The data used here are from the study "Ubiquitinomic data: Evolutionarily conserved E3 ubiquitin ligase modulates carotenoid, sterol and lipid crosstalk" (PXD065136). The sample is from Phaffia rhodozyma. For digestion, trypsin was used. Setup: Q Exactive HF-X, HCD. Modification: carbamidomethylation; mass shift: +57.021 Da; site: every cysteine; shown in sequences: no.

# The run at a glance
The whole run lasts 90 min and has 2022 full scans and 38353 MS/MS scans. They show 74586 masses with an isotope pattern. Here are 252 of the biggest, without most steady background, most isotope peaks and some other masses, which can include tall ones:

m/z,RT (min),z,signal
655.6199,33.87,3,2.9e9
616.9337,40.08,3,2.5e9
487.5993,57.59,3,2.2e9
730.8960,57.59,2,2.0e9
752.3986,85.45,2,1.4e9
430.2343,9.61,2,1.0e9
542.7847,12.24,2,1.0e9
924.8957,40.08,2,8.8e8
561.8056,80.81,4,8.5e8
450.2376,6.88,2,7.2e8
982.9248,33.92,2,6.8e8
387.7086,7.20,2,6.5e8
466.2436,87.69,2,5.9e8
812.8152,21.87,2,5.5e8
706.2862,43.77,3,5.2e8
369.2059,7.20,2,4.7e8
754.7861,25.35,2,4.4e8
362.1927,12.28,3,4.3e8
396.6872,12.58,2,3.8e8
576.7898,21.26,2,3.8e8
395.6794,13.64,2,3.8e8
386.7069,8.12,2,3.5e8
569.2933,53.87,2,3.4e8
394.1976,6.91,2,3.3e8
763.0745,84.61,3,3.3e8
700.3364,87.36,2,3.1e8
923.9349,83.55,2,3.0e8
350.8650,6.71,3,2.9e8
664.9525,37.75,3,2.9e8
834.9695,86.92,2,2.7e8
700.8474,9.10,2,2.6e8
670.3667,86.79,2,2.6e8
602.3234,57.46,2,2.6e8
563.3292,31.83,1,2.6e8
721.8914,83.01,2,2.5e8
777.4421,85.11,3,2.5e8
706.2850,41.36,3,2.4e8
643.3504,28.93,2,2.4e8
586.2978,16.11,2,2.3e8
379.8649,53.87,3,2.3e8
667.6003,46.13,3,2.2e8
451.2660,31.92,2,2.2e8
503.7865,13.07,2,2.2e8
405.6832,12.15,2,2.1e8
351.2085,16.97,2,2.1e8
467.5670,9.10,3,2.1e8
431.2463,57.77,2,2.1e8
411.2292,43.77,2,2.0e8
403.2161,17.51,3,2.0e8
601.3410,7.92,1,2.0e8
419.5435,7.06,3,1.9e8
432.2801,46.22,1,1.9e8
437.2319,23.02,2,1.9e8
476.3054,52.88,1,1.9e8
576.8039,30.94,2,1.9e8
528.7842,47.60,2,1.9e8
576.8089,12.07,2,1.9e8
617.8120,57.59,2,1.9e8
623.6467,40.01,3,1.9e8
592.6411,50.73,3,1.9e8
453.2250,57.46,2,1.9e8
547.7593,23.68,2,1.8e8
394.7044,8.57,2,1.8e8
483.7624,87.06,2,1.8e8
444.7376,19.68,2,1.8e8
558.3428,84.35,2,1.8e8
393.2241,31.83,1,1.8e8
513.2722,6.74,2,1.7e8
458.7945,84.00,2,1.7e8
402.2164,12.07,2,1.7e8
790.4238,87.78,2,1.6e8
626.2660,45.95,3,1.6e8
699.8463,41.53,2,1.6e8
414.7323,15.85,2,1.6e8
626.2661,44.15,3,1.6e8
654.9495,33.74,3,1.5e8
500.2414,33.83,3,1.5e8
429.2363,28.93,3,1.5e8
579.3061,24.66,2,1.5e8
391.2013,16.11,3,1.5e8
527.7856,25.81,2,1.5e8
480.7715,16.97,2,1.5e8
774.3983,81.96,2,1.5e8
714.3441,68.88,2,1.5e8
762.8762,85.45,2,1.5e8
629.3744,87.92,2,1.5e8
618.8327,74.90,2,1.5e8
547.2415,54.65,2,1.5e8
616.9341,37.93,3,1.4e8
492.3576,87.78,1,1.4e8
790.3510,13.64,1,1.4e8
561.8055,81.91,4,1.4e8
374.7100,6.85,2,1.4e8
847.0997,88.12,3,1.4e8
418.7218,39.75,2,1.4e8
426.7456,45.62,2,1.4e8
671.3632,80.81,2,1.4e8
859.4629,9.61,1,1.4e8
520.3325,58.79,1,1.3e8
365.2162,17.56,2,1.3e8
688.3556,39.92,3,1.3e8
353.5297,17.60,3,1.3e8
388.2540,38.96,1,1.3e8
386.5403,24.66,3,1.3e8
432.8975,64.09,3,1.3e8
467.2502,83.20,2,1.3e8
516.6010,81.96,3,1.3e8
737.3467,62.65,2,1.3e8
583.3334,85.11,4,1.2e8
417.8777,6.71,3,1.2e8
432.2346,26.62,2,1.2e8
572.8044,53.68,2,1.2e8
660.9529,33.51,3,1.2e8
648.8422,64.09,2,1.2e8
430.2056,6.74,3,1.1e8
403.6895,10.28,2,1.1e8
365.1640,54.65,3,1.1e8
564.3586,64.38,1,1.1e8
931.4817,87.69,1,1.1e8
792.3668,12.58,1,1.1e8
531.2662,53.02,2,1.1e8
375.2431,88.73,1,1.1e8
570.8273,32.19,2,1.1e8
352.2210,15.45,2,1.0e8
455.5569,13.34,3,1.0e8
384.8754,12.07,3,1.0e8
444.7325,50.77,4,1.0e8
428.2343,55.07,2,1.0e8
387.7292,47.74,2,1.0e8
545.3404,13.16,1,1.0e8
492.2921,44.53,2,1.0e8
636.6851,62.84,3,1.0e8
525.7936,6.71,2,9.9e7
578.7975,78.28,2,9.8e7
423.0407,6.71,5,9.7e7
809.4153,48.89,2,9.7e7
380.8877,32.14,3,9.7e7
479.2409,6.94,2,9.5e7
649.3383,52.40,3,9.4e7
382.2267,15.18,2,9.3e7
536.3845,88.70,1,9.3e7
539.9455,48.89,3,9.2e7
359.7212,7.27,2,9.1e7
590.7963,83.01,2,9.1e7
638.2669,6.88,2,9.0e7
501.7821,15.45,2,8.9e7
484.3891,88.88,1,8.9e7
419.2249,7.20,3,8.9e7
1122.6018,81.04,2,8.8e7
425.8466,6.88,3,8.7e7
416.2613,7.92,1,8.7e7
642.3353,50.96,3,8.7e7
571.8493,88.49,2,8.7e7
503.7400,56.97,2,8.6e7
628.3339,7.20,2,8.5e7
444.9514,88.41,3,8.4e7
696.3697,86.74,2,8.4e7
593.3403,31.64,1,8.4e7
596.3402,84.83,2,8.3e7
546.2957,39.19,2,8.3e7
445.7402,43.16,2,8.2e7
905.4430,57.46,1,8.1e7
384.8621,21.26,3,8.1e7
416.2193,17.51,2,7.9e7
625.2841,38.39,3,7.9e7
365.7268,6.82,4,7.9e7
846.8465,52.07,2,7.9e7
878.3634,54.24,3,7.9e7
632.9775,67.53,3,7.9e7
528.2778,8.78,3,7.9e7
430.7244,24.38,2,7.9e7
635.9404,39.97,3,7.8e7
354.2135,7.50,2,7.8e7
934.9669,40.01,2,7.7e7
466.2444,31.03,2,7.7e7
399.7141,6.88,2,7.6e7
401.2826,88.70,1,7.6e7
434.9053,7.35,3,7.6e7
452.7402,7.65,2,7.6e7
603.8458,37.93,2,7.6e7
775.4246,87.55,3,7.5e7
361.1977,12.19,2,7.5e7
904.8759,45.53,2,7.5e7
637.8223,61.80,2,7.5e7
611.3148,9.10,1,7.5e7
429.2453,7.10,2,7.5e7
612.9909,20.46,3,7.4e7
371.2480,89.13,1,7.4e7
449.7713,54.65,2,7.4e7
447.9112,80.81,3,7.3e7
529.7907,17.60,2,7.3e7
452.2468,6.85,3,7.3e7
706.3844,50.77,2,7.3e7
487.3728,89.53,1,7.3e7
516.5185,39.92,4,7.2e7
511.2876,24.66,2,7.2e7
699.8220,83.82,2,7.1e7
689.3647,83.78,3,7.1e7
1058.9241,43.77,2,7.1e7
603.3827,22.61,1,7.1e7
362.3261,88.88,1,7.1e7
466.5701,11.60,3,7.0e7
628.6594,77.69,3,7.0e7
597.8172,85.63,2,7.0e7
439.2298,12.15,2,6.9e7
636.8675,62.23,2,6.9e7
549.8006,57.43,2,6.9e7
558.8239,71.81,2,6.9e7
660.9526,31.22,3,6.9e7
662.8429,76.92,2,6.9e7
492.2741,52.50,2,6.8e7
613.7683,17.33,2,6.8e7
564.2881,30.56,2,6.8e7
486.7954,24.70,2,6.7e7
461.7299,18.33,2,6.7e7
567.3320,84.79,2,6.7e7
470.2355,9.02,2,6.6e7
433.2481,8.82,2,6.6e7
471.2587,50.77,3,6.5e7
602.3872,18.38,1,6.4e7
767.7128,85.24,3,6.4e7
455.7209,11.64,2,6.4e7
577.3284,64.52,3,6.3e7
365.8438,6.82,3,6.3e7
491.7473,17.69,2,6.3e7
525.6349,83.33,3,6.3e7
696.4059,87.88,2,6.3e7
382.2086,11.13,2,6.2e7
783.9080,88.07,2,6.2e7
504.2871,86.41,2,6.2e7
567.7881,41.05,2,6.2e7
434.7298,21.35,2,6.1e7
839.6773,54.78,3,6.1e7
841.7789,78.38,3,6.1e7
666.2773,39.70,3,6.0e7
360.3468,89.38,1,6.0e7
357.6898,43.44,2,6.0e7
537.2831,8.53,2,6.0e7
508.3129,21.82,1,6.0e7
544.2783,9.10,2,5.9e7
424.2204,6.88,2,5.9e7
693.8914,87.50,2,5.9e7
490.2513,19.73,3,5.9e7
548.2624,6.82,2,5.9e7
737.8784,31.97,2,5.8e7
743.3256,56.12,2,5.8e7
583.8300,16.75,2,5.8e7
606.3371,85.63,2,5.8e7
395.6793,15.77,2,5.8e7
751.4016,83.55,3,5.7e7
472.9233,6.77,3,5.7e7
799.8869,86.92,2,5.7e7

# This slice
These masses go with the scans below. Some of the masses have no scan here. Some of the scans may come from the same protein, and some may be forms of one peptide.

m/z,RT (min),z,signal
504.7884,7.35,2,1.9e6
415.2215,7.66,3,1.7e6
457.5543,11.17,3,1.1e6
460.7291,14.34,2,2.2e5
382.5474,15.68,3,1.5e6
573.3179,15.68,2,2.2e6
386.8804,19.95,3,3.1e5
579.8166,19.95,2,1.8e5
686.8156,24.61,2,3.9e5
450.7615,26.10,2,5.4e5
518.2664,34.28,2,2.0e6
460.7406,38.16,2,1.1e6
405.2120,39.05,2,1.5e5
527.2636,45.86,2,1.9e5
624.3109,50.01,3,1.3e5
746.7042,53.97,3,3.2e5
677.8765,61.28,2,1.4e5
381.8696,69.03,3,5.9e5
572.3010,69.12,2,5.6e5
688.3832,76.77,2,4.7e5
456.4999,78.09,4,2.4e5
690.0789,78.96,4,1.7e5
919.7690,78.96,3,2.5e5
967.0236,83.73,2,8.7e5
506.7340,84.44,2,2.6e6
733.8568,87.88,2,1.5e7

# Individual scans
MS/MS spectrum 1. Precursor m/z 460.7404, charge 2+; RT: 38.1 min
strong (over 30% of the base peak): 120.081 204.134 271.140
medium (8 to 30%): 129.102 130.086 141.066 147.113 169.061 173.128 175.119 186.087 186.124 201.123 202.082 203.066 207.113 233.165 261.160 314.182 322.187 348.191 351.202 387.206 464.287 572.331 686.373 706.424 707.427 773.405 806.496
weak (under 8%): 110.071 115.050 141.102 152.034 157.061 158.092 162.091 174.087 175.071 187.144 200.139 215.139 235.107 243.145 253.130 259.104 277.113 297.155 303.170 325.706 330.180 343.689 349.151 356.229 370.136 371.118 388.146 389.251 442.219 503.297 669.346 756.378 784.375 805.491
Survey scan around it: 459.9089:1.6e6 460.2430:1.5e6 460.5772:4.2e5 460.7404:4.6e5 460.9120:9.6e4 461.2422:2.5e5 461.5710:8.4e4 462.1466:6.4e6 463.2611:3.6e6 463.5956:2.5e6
Ions assigned: y1+ +R at 175.119, y2+ +F at 322.187, y4+ +IH at 572.331, y5+ +N at 686.373, y5++ at 343.689, y6+ +S at 773.405, y6++ at 387.206, b2+ +FS at 235.107, b3+ +N at 349.151, y1-NH3+ at 158.092, y3-NH3+ at 442.219, y5-NH3+ at 669.346, y6-NH3+ at 756.378, a2+ at 207.113, immonium H at 110.071, immonium F at 120.081
Ranked matches:
  FSNIHFR [near certain]

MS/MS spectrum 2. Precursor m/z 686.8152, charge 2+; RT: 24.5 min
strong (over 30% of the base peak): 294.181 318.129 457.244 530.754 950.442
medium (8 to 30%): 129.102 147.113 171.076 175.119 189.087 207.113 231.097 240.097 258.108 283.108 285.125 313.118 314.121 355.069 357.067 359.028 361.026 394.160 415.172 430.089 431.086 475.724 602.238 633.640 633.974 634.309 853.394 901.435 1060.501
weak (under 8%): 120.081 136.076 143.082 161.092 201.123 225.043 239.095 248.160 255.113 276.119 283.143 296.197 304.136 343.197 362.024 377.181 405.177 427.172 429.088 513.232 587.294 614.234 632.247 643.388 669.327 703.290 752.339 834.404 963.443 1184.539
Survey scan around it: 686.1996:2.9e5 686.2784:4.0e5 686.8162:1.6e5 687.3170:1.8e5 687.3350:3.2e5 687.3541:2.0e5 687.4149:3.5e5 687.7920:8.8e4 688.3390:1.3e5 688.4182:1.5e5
Ions assigned: y1+ +K at 147.113, y2+ +T at 248.160, y7+ at 752.339, y8+ +T at 853.394, y9+ +P at 950.442, y9++ at 475.724, y11+ +SF at 1184.539, b2+ +TS at 189.087, b3+ +S at 276.119, y1-H2O+ at 129.102, b2-H2O+ at 171.076, b3-H2O+ at 258.108, b4-H2O+ at 405.177, a2+ at 161.092, immonium F at 120.081
Ranked matches:
  TSSFPTSTNSDTK [near certain]

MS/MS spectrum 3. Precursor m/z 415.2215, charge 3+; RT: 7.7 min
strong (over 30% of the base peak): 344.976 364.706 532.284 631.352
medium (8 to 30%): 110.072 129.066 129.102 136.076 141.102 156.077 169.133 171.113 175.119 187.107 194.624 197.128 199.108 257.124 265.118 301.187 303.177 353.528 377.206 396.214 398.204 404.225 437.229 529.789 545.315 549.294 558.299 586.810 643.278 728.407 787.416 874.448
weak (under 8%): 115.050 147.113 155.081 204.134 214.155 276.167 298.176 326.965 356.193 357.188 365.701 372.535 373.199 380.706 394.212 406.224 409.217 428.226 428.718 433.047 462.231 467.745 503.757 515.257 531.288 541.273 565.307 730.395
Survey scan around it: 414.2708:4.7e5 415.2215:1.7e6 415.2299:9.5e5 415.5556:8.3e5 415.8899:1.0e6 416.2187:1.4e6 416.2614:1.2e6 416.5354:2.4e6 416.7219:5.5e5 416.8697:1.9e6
Ions assigned: y1+ +R at 175.119, y2+ +Q at 303.177, y3+ +K[+114.0429] at 545.315, y5+ +GQ at 730.395, y5++ at 365.701, y6+ +G at 787.416, y6++ at 394.212, y7+ +S at 874.448, y9++ +QL at 558.299, y9+++ at 372.535, y10+++ +A at 396.214, b2+ +GA at 129.066, b3+ +Q at 257.124, y5-NH3++ at 357.188, y7-H2O++ at 428.718, y9-H2O++ at 549.294, precursor-H2O+++ at 409.217
Ranked matches:
  GAQLSGGQK[+114.0429]QR [near certain]

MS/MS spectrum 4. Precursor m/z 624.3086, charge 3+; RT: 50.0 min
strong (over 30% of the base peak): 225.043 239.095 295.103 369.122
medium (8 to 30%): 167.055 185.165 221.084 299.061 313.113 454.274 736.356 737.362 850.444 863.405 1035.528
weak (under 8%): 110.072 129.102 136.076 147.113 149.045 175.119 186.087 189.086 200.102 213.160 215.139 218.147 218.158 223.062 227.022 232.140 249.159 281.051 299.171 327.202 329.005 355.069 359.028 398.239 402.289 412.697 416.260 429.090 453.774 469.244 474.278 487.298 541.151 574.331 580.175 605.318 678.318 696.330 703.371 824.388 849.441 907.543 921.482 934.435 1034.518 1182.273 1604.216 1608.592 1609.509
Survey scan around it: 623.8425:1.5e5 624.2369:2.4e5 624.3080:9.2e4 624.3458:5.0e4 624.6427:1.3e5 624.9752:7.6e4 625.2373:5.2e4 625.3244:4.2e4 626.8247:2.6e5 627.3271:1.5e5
Ions assigned: y1+ +R at 175.119, y4+ +GAI at 416.260, y5+ +A at 487.298, y6+ +S at 574.331, y7+ +E at 703.371, y8+ +C at 863.405, y9+ +A at 934.435, b7+ at 696.330, b8+ +Q at 824.388, b8++ at 412.697, b9++ +L at 469.244, b7-H2O+ at 678.318, immonium H at 110.072
Ranked matches:
  ALHESSAQLACESAGAIR [very likely]

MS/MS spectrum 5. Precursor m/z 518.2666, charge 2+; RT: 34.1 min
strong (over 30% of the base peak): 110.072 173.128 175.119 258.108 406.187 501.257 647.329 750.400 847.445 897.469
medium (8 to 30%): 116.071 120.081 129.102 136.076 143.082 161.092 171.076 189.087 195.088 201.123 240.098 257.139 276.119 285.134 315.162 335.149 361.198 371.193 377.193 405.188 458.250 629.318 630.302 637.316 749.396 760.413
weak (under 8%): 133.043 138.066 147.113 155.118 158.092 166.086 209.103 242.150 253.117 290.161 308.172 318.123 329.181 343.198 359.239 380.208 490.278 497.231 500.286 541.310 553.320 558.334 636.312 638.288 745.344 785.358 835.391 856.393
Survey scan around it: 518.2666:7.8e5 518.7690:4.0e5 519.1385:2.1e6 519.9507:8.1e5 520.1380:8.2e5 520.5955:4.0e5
Ions assigned: y1+ +R at 175.119, y2+ +C at 335.149, y3+ +A at 406.187, y5+ +QL at 647.329, y6+ +I at 760.413, y7+ +S at 847.445, b2+ +ST at 189.087, b3+ +S at 276.119, y1-NH3+ at 158.092, y2-NH3+ at 318.123, y4-H2O+ at 501.257, y5-NH3+ at 630.302, b2-H2O+ at 171.076, b3-H2O+ at 258.108, b4-H2O+ at 371.193, a2+ at 161.092, internal-SI-CO at 173.128, internal-SI at 201.123, internal-IQ at 242.150, internal-SIQ at 329.181, immonium C(cam) at 133.043
Ranked matches:
  STSIQLACR [near certain]

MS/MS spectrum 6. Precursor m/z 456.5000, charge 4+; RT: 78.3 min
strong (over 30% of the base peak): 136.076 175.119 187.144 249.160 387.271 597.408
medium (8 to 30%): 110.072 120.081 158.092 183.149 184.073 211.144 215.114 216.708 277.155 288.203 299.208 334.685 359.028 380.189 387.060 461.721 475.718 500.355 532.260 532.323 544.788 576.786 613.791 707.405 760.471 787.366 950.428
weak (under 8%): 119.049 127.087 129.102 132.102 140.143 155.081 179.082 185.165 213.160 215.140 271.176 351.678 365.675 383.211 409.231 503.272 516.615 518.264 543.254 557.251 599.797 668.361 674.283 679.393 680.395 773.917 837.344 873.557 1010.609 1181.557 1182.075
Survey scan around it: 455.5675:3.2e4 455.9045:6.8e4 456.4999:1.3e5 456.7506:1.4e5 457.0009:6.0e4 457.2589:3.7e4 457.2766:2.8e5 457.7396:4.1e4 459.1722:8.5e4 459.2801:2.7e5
Ions assigned: y1+ +R at 175.119, y2+ +L at 288.203, y3+ +V at 387.271, y4+ +L at 500.355, y5+ +P at 597.408, y5++ at 299.208, y6+ +Y at 760.471, y7+ +L at 873.557, y8+ +H at 1010.609, y13++ at 773.917, b2+ +IY at 277.155, b8+ at 950.428, b8++ at 475.718, b9++ +L at 532.260, b10++ +Y at 613.791, y1-NH3+ at 158.092, y2-NH3+ at 271.176, a2+ at 249.160, internal-GP-CO at 127.087, internal-GP at 155.081, internal-PL-CO at 183.149, internal-LV-CO at 185.165, internal-PL at 211.144, internal-LV at 213.160, immonium H at 110.072, immonium Y at 136.076
Ranked matches:
  IYGPMNHHLYPLVLR [near certain]

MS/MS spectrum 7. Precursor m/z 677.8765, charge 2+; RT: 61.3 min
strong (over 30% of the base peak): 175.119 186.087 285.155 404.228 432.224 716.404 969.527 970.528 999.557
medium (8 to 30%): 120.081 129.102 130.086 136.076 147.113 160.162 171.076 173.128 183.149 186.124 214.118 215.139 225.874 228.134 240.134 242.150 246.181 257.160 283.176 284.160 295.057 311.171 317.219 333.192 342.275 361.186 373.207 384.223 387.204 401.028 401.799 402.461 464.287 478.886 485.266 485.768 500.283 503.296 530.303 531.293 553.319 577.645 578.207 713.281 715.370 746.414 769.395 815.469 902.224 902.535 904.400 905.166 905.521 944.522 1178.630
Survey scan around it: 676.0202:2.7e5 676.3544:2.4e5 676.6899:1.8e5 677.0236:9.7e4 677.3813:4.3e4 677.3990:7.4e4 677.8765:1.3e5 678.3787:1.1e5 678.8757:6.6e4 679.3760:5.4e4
Ions assigned: y1+ +R at 175.119, y4+ +LQN at 530.303, y6+ +SV at 716.404, y7+ +V at 815.469, y9+ +PS at 999.557, y9++ at 500.283, b3+ +GAI at 242.150
Ranked matches:
  GAINPSVSVLQNR [near certain]

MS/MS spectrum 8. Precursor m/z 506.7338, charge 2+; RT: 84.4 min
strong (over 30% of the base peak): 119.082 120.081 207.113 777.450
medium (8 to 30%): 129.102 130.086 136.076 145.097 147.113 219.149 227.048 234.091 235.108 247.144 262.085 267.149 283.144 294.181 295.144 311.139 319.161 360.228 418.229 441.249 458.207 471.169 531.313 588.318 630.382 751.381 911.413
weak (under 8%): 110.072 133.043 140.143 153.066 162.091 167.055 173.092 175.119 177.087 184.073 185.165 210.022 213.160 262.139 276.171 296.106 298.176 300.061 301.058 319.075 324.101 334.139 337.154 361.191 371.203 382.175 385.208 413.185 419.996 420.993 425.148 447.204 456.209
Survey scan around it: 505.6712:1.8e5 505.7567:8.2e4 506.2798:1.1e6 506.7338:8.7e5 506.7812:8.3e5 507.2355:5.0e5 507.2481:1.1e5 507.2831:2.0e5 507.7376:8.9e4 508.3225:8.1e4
Ions assigned: y1+ +K at 147.113, y2+ +F at 294.181, y3+ +F at 441.249, y4+ +F at 588.318, y5+ +Y at 751.381, y6+ +C at 911.413, y6++ at 456.209, b2+ +TC at 262.085, b3+ +Y at 425.148, y1-H2O+ at 129.102, y1-NH3+ at 130.086, y2-H2O+ at 276.171, a2+ at 234.091, internal-YFF at 458.207, internal-CYF at 471.169, immonium F at 120.081, immonium C(cam) at 133.043, immonium Y at 136.076
Ranked matches:
  TCYFFFK [near certain]
Probably mixed in: SFFVLVGDK/2 at m/z 506.28, with b2+ at 235.108, y2+ at 262.139, y3+ at 319.161, b3+ at 382.175, y4+ at 418.229, y5+ at 531.313, y6+ at 630.382, y7+ at 777.450

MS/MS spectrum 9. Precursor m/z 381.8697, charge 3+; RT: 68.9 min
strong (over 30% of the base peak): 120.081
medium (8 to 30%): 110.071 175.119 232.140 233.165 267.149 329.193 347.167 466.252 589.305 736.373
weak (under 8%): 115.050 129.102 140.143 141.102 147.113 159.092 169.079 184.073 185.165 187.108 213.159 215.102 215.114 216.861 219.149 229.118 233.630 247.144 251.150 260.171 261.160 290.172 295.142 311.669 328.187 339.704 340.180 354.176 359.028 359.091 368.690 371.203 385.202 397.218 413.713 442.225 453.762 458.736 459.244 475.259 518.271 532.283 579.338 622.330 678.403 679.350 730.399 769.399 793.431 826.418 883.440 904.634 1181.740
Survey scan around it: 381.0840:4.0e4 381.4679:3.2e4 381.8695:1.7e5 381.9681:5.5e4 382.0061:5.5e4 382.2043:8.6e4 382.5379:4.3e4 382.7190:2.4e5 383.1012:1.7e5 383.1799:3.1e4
Ions assigned: y1+ +R at 175.119, y2+ +G at 232.140, y3+ +D at 347.167, y4+ +K[+114.0429] at 589.305, y5+ +F at 736.373, y5++ at 368.690, y6+ +F at 883.440, y6++ at 442.225, b2+ +IF at 261.160, y2-NH3+ at 215.114, a2+ at 233.165, internal-FF-CO at 267.149, internal-FF at 295.142, immonium F at 120.081
Ranked matches:
  IFFFK[+114.0429]DGR [near certain]

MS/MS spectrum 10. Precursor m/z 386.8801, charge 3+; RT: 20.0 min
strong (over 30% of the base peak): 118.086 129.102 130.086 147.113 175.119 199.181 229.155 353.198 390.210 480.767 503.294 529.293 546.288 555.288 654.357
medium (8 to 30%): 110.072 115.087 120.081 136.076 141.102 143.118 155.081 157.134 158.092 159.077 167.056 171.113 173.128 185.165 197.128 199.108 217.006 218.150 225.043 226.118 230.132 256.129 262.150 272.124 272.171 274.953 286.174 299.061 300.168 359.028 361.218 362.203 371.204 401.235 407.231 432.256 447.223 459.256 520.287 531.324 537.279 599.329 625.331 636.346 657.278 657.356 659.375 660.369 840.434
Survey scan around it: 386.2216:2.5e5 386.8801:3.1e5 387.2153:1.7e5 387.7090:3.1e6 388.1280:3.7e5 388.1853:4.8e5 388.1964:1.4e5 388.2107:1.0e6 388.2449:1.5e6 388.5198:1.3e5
Ions assigned: y1+ +K at 147.113, y2+ +A at 218.150, y4+ +GS at 362.203, y5+ +P at 459.256, y5++ at 230.132, y7+ +PT at 657.356, y8++ +R at 407.231, y9++ +F at 480.767, y10++ +P at 529.293, y10+++ at 353.198, b2+ +TP at 199.108, b5+ +FRP at 599.329, b5++ at 300.168, y1-H2O+ at 129.102, y1-NH3+ at 130.086, y10-H2O++ at 520.287, b7-H2O++ at 390.210, a2+ at 171.113, internal-TPG at 256.129, immonium F at 120.081
Ranked matches:
  TPFRPTPGSAK [near certain]

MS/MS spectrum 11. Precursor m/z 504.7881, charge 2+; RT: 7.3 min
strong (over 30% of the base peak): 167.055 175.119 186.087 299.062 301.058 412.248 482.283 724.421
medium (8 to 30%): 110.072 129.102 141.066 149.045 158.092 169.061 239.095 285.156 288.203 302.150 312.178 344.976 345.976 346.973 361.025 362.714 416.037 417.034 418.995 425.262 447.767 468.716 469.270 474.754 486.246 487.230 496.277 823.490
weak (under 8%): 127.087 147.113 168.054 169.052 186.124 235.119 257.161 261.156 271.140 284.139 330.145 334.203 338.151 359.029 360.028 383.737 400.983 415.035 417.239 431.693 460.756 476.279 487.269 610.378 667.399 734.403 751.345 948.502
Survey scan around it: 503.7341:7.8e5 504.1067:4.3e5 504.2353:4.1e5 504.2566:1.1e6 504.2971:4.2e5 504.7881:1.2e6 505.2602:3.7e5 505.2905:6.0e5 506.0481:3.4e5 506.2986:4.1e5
Ions assigned: y1+ +R at 175.119, y2+ +I at 288.203, y3+ +H at 425.262, y4+ +G at 482.283, y5+ +K[+114.0429] at 724.421, y5++ at 362.714, y6+ +V at 823.490, y6++ at 412.248, y7++ +N at 469.270, b2+ +AN at 186.087, b3+ +V at 285.156, y7-NH3++ at 460.756, b2-NH3+ at 169.061, a2+ at 158.092, a3+ at 257.161, precursor-NH3++ at 496.277, immonium H at 110.072
Ranked matches:
  ANVK[+114.0429]GHIR [near certain]

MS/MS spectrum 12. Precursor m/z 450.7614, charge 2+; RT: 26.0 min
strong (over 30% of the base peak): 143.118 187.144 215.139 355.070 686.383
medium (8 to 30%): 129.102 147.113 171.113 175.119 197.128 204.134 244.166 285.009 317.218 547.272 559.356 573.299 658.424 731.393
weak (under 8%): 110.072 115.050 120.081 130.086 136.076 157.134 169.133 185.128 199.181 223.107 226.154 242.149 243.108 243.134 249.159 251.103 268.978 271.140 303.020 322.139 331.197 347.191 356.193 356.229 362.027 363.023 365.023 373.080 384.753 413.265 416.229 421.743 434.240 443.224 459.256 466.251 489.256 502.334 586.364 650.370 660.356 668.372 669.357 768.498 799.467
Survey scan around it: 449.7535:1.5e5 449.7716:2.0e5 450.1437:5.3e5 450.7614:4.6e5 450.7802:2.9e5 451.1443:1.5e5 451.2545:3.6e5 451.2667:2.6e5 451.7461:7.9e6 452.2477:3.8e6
Ions assigned: y1+ +K at 147.113, y2+ +P at 244.166, y3+ +S at 331.197, y4+ +Q at 459.256, y5+ +N at 573.299, y6+ +L at 686.383, y7+ +L at 799.467, b2+ +TL at 215.139, y1-H2O+ at 129.102, y1-NH3+ at 130.086, y2-H2O+ at 226.154, y6-H2O+ at 668.372, y6-NH3+ at 669.357, b2-H2O+ at 197.128, a2+ at 187.144, internal-LNQ at 356.193, internal-LNQS at 443.224
Ranked matches:
  TLLNQSPK [near certain]

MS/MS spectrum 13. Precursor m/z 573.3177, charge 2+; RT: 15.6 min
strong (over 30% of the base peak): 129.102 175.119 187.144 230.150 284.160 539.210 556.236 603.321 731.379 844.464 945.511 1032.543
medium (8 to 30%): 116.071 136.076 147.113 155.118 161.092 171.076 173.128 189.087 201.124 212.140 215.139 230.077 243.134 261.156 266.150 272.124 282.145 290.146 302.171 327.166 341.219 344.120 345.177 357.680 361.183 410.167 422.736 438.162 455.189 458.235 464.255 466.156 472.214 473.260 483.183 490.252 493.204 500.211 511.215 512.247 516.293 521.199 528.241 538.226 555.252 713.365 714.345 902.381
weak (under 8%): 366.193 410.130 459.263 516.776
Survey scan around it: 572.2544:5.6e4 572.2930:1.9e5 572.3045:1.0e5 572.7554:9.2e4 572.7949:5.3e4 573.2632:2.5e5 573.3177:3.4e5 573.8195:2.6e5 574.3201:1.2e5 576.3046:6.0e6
Ions assigned: y1+ +R at 175.119, y2+ +D at 290.146, y3+ +A at 361.183, y4+ +K[+114.0429] at 603.321, y5+ +Q at 731.379, y5++ at 366.193, y6+ +I at 844.464, y6++ at 422.736, y7+ +T at 945.511, y7++ at 473.260, y8+ +S at 1032.543, y8++ at 516.776, b2+ +LS at 201.124, b3+ +T at 302.171, y5-H2O+ at 713.365, y5-NH3++ at 357.680, y7-H2O++ at 464.255, b3-H2O+ at 284.160, a2+ at 173.128, internal-ST-CO at 161.092, internal-ST-H2O at 171.076, internal-TI-CO at 187.144, internal-ST at 189.087, internal-TI at 215.139
Ranked matches:
  LSTIQK[+114.0429]ADR [near certain]

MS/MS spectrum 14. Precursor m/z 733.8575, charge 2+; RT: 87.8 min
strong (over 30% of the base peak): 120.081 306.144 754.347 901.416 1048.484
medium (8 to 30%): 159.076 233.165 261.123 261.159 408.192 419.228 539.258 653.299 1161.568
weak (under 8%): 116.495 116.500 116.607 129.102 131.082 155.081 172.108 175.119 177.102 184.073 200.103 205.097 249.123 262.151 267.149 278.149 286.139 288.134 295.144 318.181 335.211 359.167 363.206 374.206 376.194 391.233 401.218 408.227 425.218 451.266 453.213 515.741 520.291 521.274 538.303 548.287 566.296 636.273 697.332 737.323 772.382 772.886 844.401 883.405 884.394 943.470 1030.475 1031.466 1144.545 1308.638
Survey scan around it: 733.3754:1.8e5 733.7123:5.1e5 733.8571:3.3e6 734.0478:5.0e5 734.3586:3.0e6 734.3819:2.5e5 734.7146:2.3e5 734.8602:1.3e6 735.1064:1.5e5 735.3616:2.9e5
Ions assigned: y1+ +R at 175.119, y2+ +S at 262.151, y3+ +N at 376.194, y4+ +Y at 539.258, y5+ +N at 653.299, y6+ +T at 754.347, y7+ +F at 901.416, y8+ +F at 1048.484, y9+ +L at 1161.568, y10+ +F at 1308.638, b2+ +TG at 159.076, b3+ +F at 306.144, b4+ +L at 419.228, b5+ +F at 566.296, y3-NH3+ at 359.167, y5-NH3+ at 636.273, y6-NH3+ at 737.323, y7-H2O+ at 883.405, y7-NH3+ at 884.394, y8-H2O+ at 1030.475, y8-NH3+ at 1031.466, y8-H2O++ at 515.741, y9-NH3+ at 1144.545, b3-H2O+ at 288.134, b4-H2O+ at 401.218, b5-H2O+ at 548.287, a2+ at 131.082, a3+ at 278.149, a4+ at 391.233, a5+ at 538.303, internal-GF-CO at 177.102, internal-GF at 205.097, internal-FL-CO at 233.165, internal-FT at 249.123, internal-FL at 261.159, internal-FF-CO at 267.149, internal-FF at 295.144, internal-GFL at 318.181, internal-FLF at 408.227, immonium F at 120.081
Ranked matches:
  TGFLFFTNYNSR [near certain]

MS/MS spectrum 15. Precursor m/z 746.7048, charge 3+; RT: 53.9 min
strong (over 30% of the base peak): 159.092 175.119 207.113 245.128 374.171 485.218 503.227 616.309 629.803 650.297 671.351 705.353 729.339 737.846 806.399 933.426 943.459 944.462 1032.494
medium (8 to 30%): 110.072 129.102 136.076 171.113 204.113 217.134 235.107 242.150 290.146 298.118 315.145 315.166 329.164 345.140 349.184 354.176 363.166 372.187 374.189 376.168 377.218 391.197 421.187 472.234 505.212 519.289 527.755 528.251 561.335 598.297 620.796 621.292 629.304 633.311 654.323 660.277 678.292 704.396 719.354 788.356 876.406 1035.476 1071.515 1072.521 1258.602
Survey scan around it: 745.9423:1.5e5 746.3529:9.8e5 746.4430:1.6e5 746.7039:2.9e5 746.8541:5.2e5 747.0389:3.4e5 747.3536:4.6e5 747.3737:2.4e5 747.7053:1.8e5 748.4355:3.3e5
Ions assigned: y1+ +R at 175.119, y2+ +D at 290.146, y6++ at 374.189, y7+ +E at 876.406, y8+ +G at 933.426, y9+ +V at 1032.494, b2+ +LG at 171.113, b3+ +A at 242.150, internal-ENT at 345.140, internal-GAYA at 363.166, immonium Y at 136.076
Ranked matches:
  LGAYASK[+114.0429]QSSVVGENTLEDR [very likely]

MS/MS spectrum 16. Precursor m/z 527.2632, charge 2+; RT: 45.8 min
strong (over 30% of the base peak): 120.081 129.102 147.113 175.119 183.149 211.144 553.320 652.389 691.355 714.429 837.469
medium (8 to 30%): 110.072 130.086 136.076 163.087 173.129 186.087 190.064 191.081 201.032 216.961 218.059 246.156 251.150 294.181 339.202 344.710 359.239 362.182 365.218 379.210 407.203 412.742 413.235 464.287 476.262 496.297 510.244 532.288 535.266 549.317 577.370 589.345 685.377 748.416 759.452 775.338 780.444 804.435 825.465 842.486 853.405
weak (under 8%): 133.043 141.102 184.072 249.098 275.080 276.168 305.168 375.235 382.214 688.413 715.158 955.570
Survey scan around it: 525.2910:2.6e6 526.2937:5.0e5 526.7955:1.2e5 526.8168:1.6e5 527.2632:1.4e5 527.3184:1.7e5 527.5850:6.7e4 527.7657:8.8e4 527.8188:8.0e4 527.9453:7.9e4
Ions assigned: none made
Ranked matches: unassigned
Several fragments fit a peptide of similar m/z: PIQHIVAFK/2 at m/z 526.82, with y1+ at 147.113, b2+ at 211.144, y2+ at 294.181, b3+ at 339.202, y3+ at 365.218, y4+ at 464.287, b4+ at 476.262, y5+ at 577.370, b5+ at 589.345, b6+ at 688.413, y6+ at 714.429, b7+ at 759.452, y7+ at 842.486, y8+ at 955.570

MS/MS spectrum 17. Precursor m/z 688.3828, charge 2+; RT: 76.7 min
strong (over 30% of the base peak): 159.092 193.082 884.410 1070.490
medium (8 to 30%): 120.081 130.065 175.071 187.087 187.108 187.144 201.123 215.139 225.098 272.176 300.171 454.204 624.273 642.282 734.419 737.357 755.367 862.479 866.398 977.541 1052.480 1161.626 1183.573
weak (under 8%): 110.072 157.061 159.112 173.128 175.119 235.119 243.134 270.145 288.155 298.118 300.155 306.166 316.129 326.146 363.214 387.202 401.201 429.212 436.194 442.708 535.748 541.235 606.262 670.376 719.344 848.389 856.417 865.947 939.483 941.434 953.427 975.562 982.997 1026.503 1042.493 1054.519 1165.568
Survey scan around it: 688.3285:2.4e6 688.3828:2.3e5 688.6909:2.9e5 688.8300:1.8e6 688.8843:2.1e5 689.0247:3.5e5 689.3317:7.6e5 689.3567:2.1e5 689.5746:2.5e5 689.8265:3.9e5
Ions assigned: y1+ +R at 175.119, y6+ at 734.419, y7+ +Q at 862.479, y8+ +L at 975.562, y10+ +GE at 1161.626, b2+ +TL at 215.139, b4+ +GE at 401.201, a2+ at 187.144
Ranked matches:
  TLGELQPSYVIR [very likely]

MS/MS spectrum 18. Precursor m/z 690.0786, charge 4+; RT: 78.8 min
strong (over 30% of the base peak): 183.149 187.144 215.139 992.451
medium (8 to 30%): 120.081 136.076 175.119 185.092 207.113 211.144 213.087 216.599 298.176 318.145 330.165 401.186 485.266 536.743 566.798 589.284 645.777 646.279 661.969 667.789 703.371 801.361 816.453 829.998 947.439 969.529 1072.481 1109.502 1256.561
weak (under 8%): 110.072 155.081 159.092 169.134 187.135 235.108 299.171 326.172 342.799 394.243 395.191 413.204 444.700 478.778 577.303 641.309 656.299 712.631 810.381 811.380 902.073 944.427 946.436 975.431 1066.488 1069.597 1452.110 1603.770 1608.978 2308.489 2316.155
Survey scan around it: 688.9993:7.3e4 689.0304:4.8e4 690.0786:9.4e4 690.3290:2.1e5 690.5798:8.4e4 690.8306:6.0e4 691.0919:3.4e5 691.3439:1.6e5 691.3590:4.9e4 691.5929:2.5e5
Ions assigned: y1+ +R at 175.119, y4+ +YHN at 589.284, y6+ +PD at 801.361, y6++ at 401.186, y7++ +S at 444.700, y8+ +S at 975.431, y9+ +P at 1072.481, y9++ at 536.743, y11+ +PS at 1256.561, y18++ at 992.451, y18+++ at 661.969, y20++ +SF at 1109.502, b2+ +TL at 215.139, b3+ +D at 330.165, a2+ at 187.144, internal-PI-CO at 183.149, internal-PS at 185.092, internal-SF-CO at 207.113, internal-PI at 211.144, internal-DP at 213.087, internal-SF at 235.108, internal-PIS at 298.176, internal-LDP at 326.172, internal-DPIS at 413.204, immonium H at 110.072, immonium F at 120.081, immonium Y at 136.076
Ranked matches:
  TLDPISFPTGSHFTPSPSSPDYHNR [very likely]

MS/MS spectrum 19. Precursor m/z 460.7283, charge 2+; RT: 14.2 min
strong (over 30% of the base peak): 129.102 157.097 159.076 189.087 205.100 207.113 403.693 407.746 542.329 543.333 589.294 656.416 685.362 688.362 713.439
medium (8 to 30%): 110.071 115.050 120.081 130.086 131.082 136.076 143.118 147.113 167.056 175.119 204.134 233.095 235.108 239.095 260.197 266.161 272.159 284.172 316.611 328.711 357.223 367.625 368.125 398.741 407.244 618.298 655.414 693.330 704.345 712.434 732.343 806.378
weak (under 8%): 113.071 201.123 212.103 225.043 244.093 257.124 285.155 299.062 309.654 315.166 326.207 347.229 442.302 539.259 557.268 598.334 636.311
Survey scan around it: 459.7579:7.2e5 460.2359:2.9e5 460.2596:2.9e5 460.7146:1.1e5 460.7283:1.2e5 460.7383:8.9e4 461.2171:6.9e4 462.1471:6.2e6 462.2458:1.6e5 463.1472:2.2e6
Ions assigned: y1+ +K at 147.113, y2+ +G at 204.134, y6+ at 589.294, y7+ +V at 688.362, b2+ +TM at 233.095, y1-H2O+ at 129.102, y1-NH3+ at 130.086, y3-H2O+ at 315.166, a2+ at 205.100
Ranked matches:
  TMVGQAEGK [near certain]

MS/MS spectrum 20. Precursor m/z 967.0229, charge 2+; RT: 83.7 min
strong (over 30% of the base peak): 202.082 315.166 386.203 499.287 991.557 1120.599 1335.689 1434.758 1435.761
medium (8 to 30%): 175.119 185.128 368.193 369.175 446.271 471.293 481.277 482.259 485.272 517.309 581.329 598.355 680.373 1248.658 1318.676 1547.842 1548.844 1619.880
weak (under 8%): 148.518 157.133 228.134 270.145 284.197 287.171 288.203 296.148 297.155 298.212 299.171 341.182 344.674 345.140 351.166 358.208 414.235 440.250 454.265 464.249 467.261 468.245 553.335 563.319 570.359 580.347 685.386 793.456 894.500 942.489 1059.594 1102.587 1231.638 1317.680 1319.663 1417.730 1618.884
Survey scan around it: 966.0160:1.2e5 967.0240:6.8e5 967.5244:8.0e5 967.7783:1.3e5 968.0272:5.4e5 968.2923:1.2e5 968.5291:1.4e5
Ions assigned: y1+ +R at 175.119, y2+ +I at 288.203, y4+ +GT at 446.271, y5+ +A at 517.309, y6+ +Y at 680.373, y7+ +L at 793.456, y8+ +T at 894.500, y9+ +P at 991.557, y10+ +E at 1120.599, y11+ +Q at 1248.658, y12+ +S at 1335.689, y13+ +V at 1434.758, y14+ +L at 1547.842, y15+ +A at 1618.884, b2+ +SN at 202.082, b3+ +I at 315.166, b4+ +A at 386.203, b5+ +L at 499.287, b6+ +V at 598.355, b7+ +S at 685.386, b9+ +QE at 942.489, y10-H2O+ at 1102.587, y11-NH3+ at 1231.638, y12-H2O+ at 1317.680, y13-NH3+ at 1417.730, b3-H2O+ at 297.155, b4-H2O+ at 368.193, b4-NH3+ at 369.175, b5-H2O+ at 481.277, b5-NH3+ at 482.259, b6-H2O+ at 580.347, b6-NH3+ at 581.329, a3+ at 287.171, a4+ at 358.208, a5+ at 471.293, a6+ at 570.359, internal-IA-CO at 157.133, internal-IA at 185.128, internal-NI at 228.134, internal-ALV at 284.197, internal-IAL at 298.212, internal-NIA at 299.171, internal-SQE at 345.140, y12-H2O+ isotope at 1318.676, y13+ isotope at 1435.761, y14+ isotope at 1548.844
Ranked matches:
  SNIALVSQEPTLYAGTIR [near certain]

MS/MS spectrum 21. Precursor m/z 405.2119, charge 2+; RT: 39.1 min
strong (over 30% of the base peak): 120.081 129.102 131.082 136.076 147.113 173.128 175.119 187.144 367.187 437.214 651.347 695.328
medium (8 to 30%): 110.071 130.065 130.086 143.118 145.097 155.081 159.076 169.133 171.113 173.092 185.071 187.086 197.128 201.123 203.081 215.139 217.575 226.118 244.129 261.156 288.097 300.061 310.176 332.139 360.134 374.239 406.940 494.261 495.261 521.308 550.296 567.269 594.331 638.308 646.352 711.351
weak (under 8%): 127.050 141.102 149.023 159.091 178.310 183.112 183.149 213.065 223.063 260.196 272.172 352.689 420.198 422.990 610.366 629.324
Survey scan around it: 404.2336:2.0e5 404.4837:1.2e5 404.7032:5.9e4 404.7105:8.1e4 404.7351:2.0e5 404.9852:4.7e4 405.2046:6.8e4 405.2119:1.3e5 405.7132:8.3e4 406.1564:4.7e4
Ions assigned: y1+ +R at 175.119, y3+ +FD at 437.214, y4+ +L at 550.296, y5+ +T at 651.347, b2+ +SA at 159.076, y6-H2O++ at 352.689, a2+ at 131.082, immonium F at 120.081
Ranked matches:
  SATLFDR [toss-up]

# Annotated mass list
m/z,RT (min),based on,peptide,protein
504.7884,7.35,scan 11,ANVK[+114.0429]GHIR,p-loop containing nucleoside triphosphate hydrolase protein (A0A0F7SFD7)
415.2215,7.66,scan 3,GAQLSGGQK[+114.0429]QR,p-loop containing nucleoside triphosphate hydrolase protein (A0A0F7SFD7)
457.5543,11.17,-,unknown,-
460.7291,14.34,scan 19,TMVGQAEGK,E3 ubiquitin-protein ligase PEP5 (A0A0F7SH19)
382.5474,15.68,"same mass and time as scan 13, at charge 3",LSTIQK[+114.0429]ADR,p-loop containing nucleoside triphosphate hydrolase protein (A0A0F7SFD7)
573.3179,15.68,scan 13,LSTIQK[+114.0429]ADR,p-loop containing nucleoside triphosphate hydrolase protein (A0A0F7SFD7)
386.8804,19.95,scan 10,TPFRPTPGSAK,Uncharacterized protein (A0A0F7SKA5)
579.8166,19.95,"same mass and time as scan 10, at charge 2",TPFRPTPGSAK,Uncharacterized protein (A0A0F7SKA5)
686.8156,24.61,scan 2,TSSFPTSTNSDTK,E3 ubiquitin-protein ligase PEP5 (A0A0F7SH19)
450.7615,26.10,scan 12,TLLNQSPK,E3 ubiquitin-protein ligase PEP5 (A0A0F7SH19)
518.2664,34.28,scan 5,STSIQLACR,p-loop containing nucleoside triphosphate hydrolase protein (A0A0F7SFD7)
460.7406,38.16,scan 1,FSNIHFR,p-loop containing nucleoside triphosphate hydrolase protein (A0A0F7SFD7)
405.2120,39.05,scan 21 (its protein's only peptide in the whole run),SATLFDR (uncertain),"Ribosomal RNA-processing protein 41 (A0A0F7SP05), if the peptide is right (rests on one peptide)"
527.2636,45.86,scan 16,unknown,-
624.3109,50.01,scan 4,ALHESSAQLACESAGAIR,p-loop containing nucleoside triphosphate hydrolase protein (A0A0F7SFD7)
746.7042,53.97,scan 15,LGAYASK[+114.0429]QSSVVGENTLEDR,pyridoxal 5'-phosphate synthase (A0A0F7SHE5)
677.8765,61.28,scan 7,GAINPSVSVLQNR,Uncharacterized protein (A0A0F7SF75)
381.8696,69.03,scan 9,IFFFK[+114.0429]DGR,p-loop containing nucleoside triphosphate hydrolase protein (A0A0F7SFD7)
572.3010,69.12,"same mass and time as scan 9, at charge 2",IFFFK[+114.0429]DGR,p-loop containing nucleoside triphosphate hydrolase protein (A0A0F7SFD7)
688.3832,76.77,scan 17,TLGELQPSYVIR,E3 ubiquitin-protein ligase PEP5 (A0A0F7SH19)
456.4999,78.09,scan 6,IYGPMNHHLYPLVLR,E3 ubiquitin-protein ligase PEP5 (A0A0F7SH19)
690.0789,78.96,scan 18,TLDPISFPTGSHFTPSPSSPDYHNR,Uncharacterized protein (A0A0F7SF75)
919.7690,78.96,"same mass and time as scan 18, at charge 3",TLDPISFPTGSHFTPSPSSPDYHNR,Uncharacterized protein (A0A0F7SF75)
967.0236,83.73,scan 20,SNIALVSQEPTLYAGTIR,p-loop containing nucleoside triphosphate hydrolase protein (A0A0F7SFD7)
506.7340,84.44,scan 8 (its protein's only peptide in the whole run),TCYFFFK,Predicted membrane protein (A0A0F7SKR9) (rests on one peptide)
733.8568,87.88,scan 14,TGFLFFTNYNSR,pyridoxal 5'-phosphate synthase (A0A0F7SHE5)

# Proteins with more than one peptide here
- Scans 1, 3, 4, 5, 9, 11, 13 and 20: 8 peptides of p-loop containing nucleoside triphosphate hydrolase protein (A0A0F7SFD7, Phaffia rhodozyma). These scans cover residues 942-959, 1085-1099, 1133-1141, 1167-1184, 1231-1241 and 1292-1308 of its 1338 residues.
- Scans 2, 6, 12, 17 and 19: 5 peptides of E3 ubiquitin-protein ligase PEP5 (A0A0F7SH19, Phaffia rhodozyma). These scans cover residues 247-255, 522-533, 584-596, 667-674 and 876-890 of its 1081 residues.
- Scans 7 and 18: 2 peptides of Uncharacterized protein (A0A0F7SF75, Phaffia rhodozyma). These scans cover residues 109-146 of its 237 residues.
- Scans 14 and 15: 2 peptides of pyridoxal 5'-phosphate synthase (A0A0F7SHE5, Phaffia rhodozyma). These scans cover residues 82-93 and 144-163 of its 232 residues.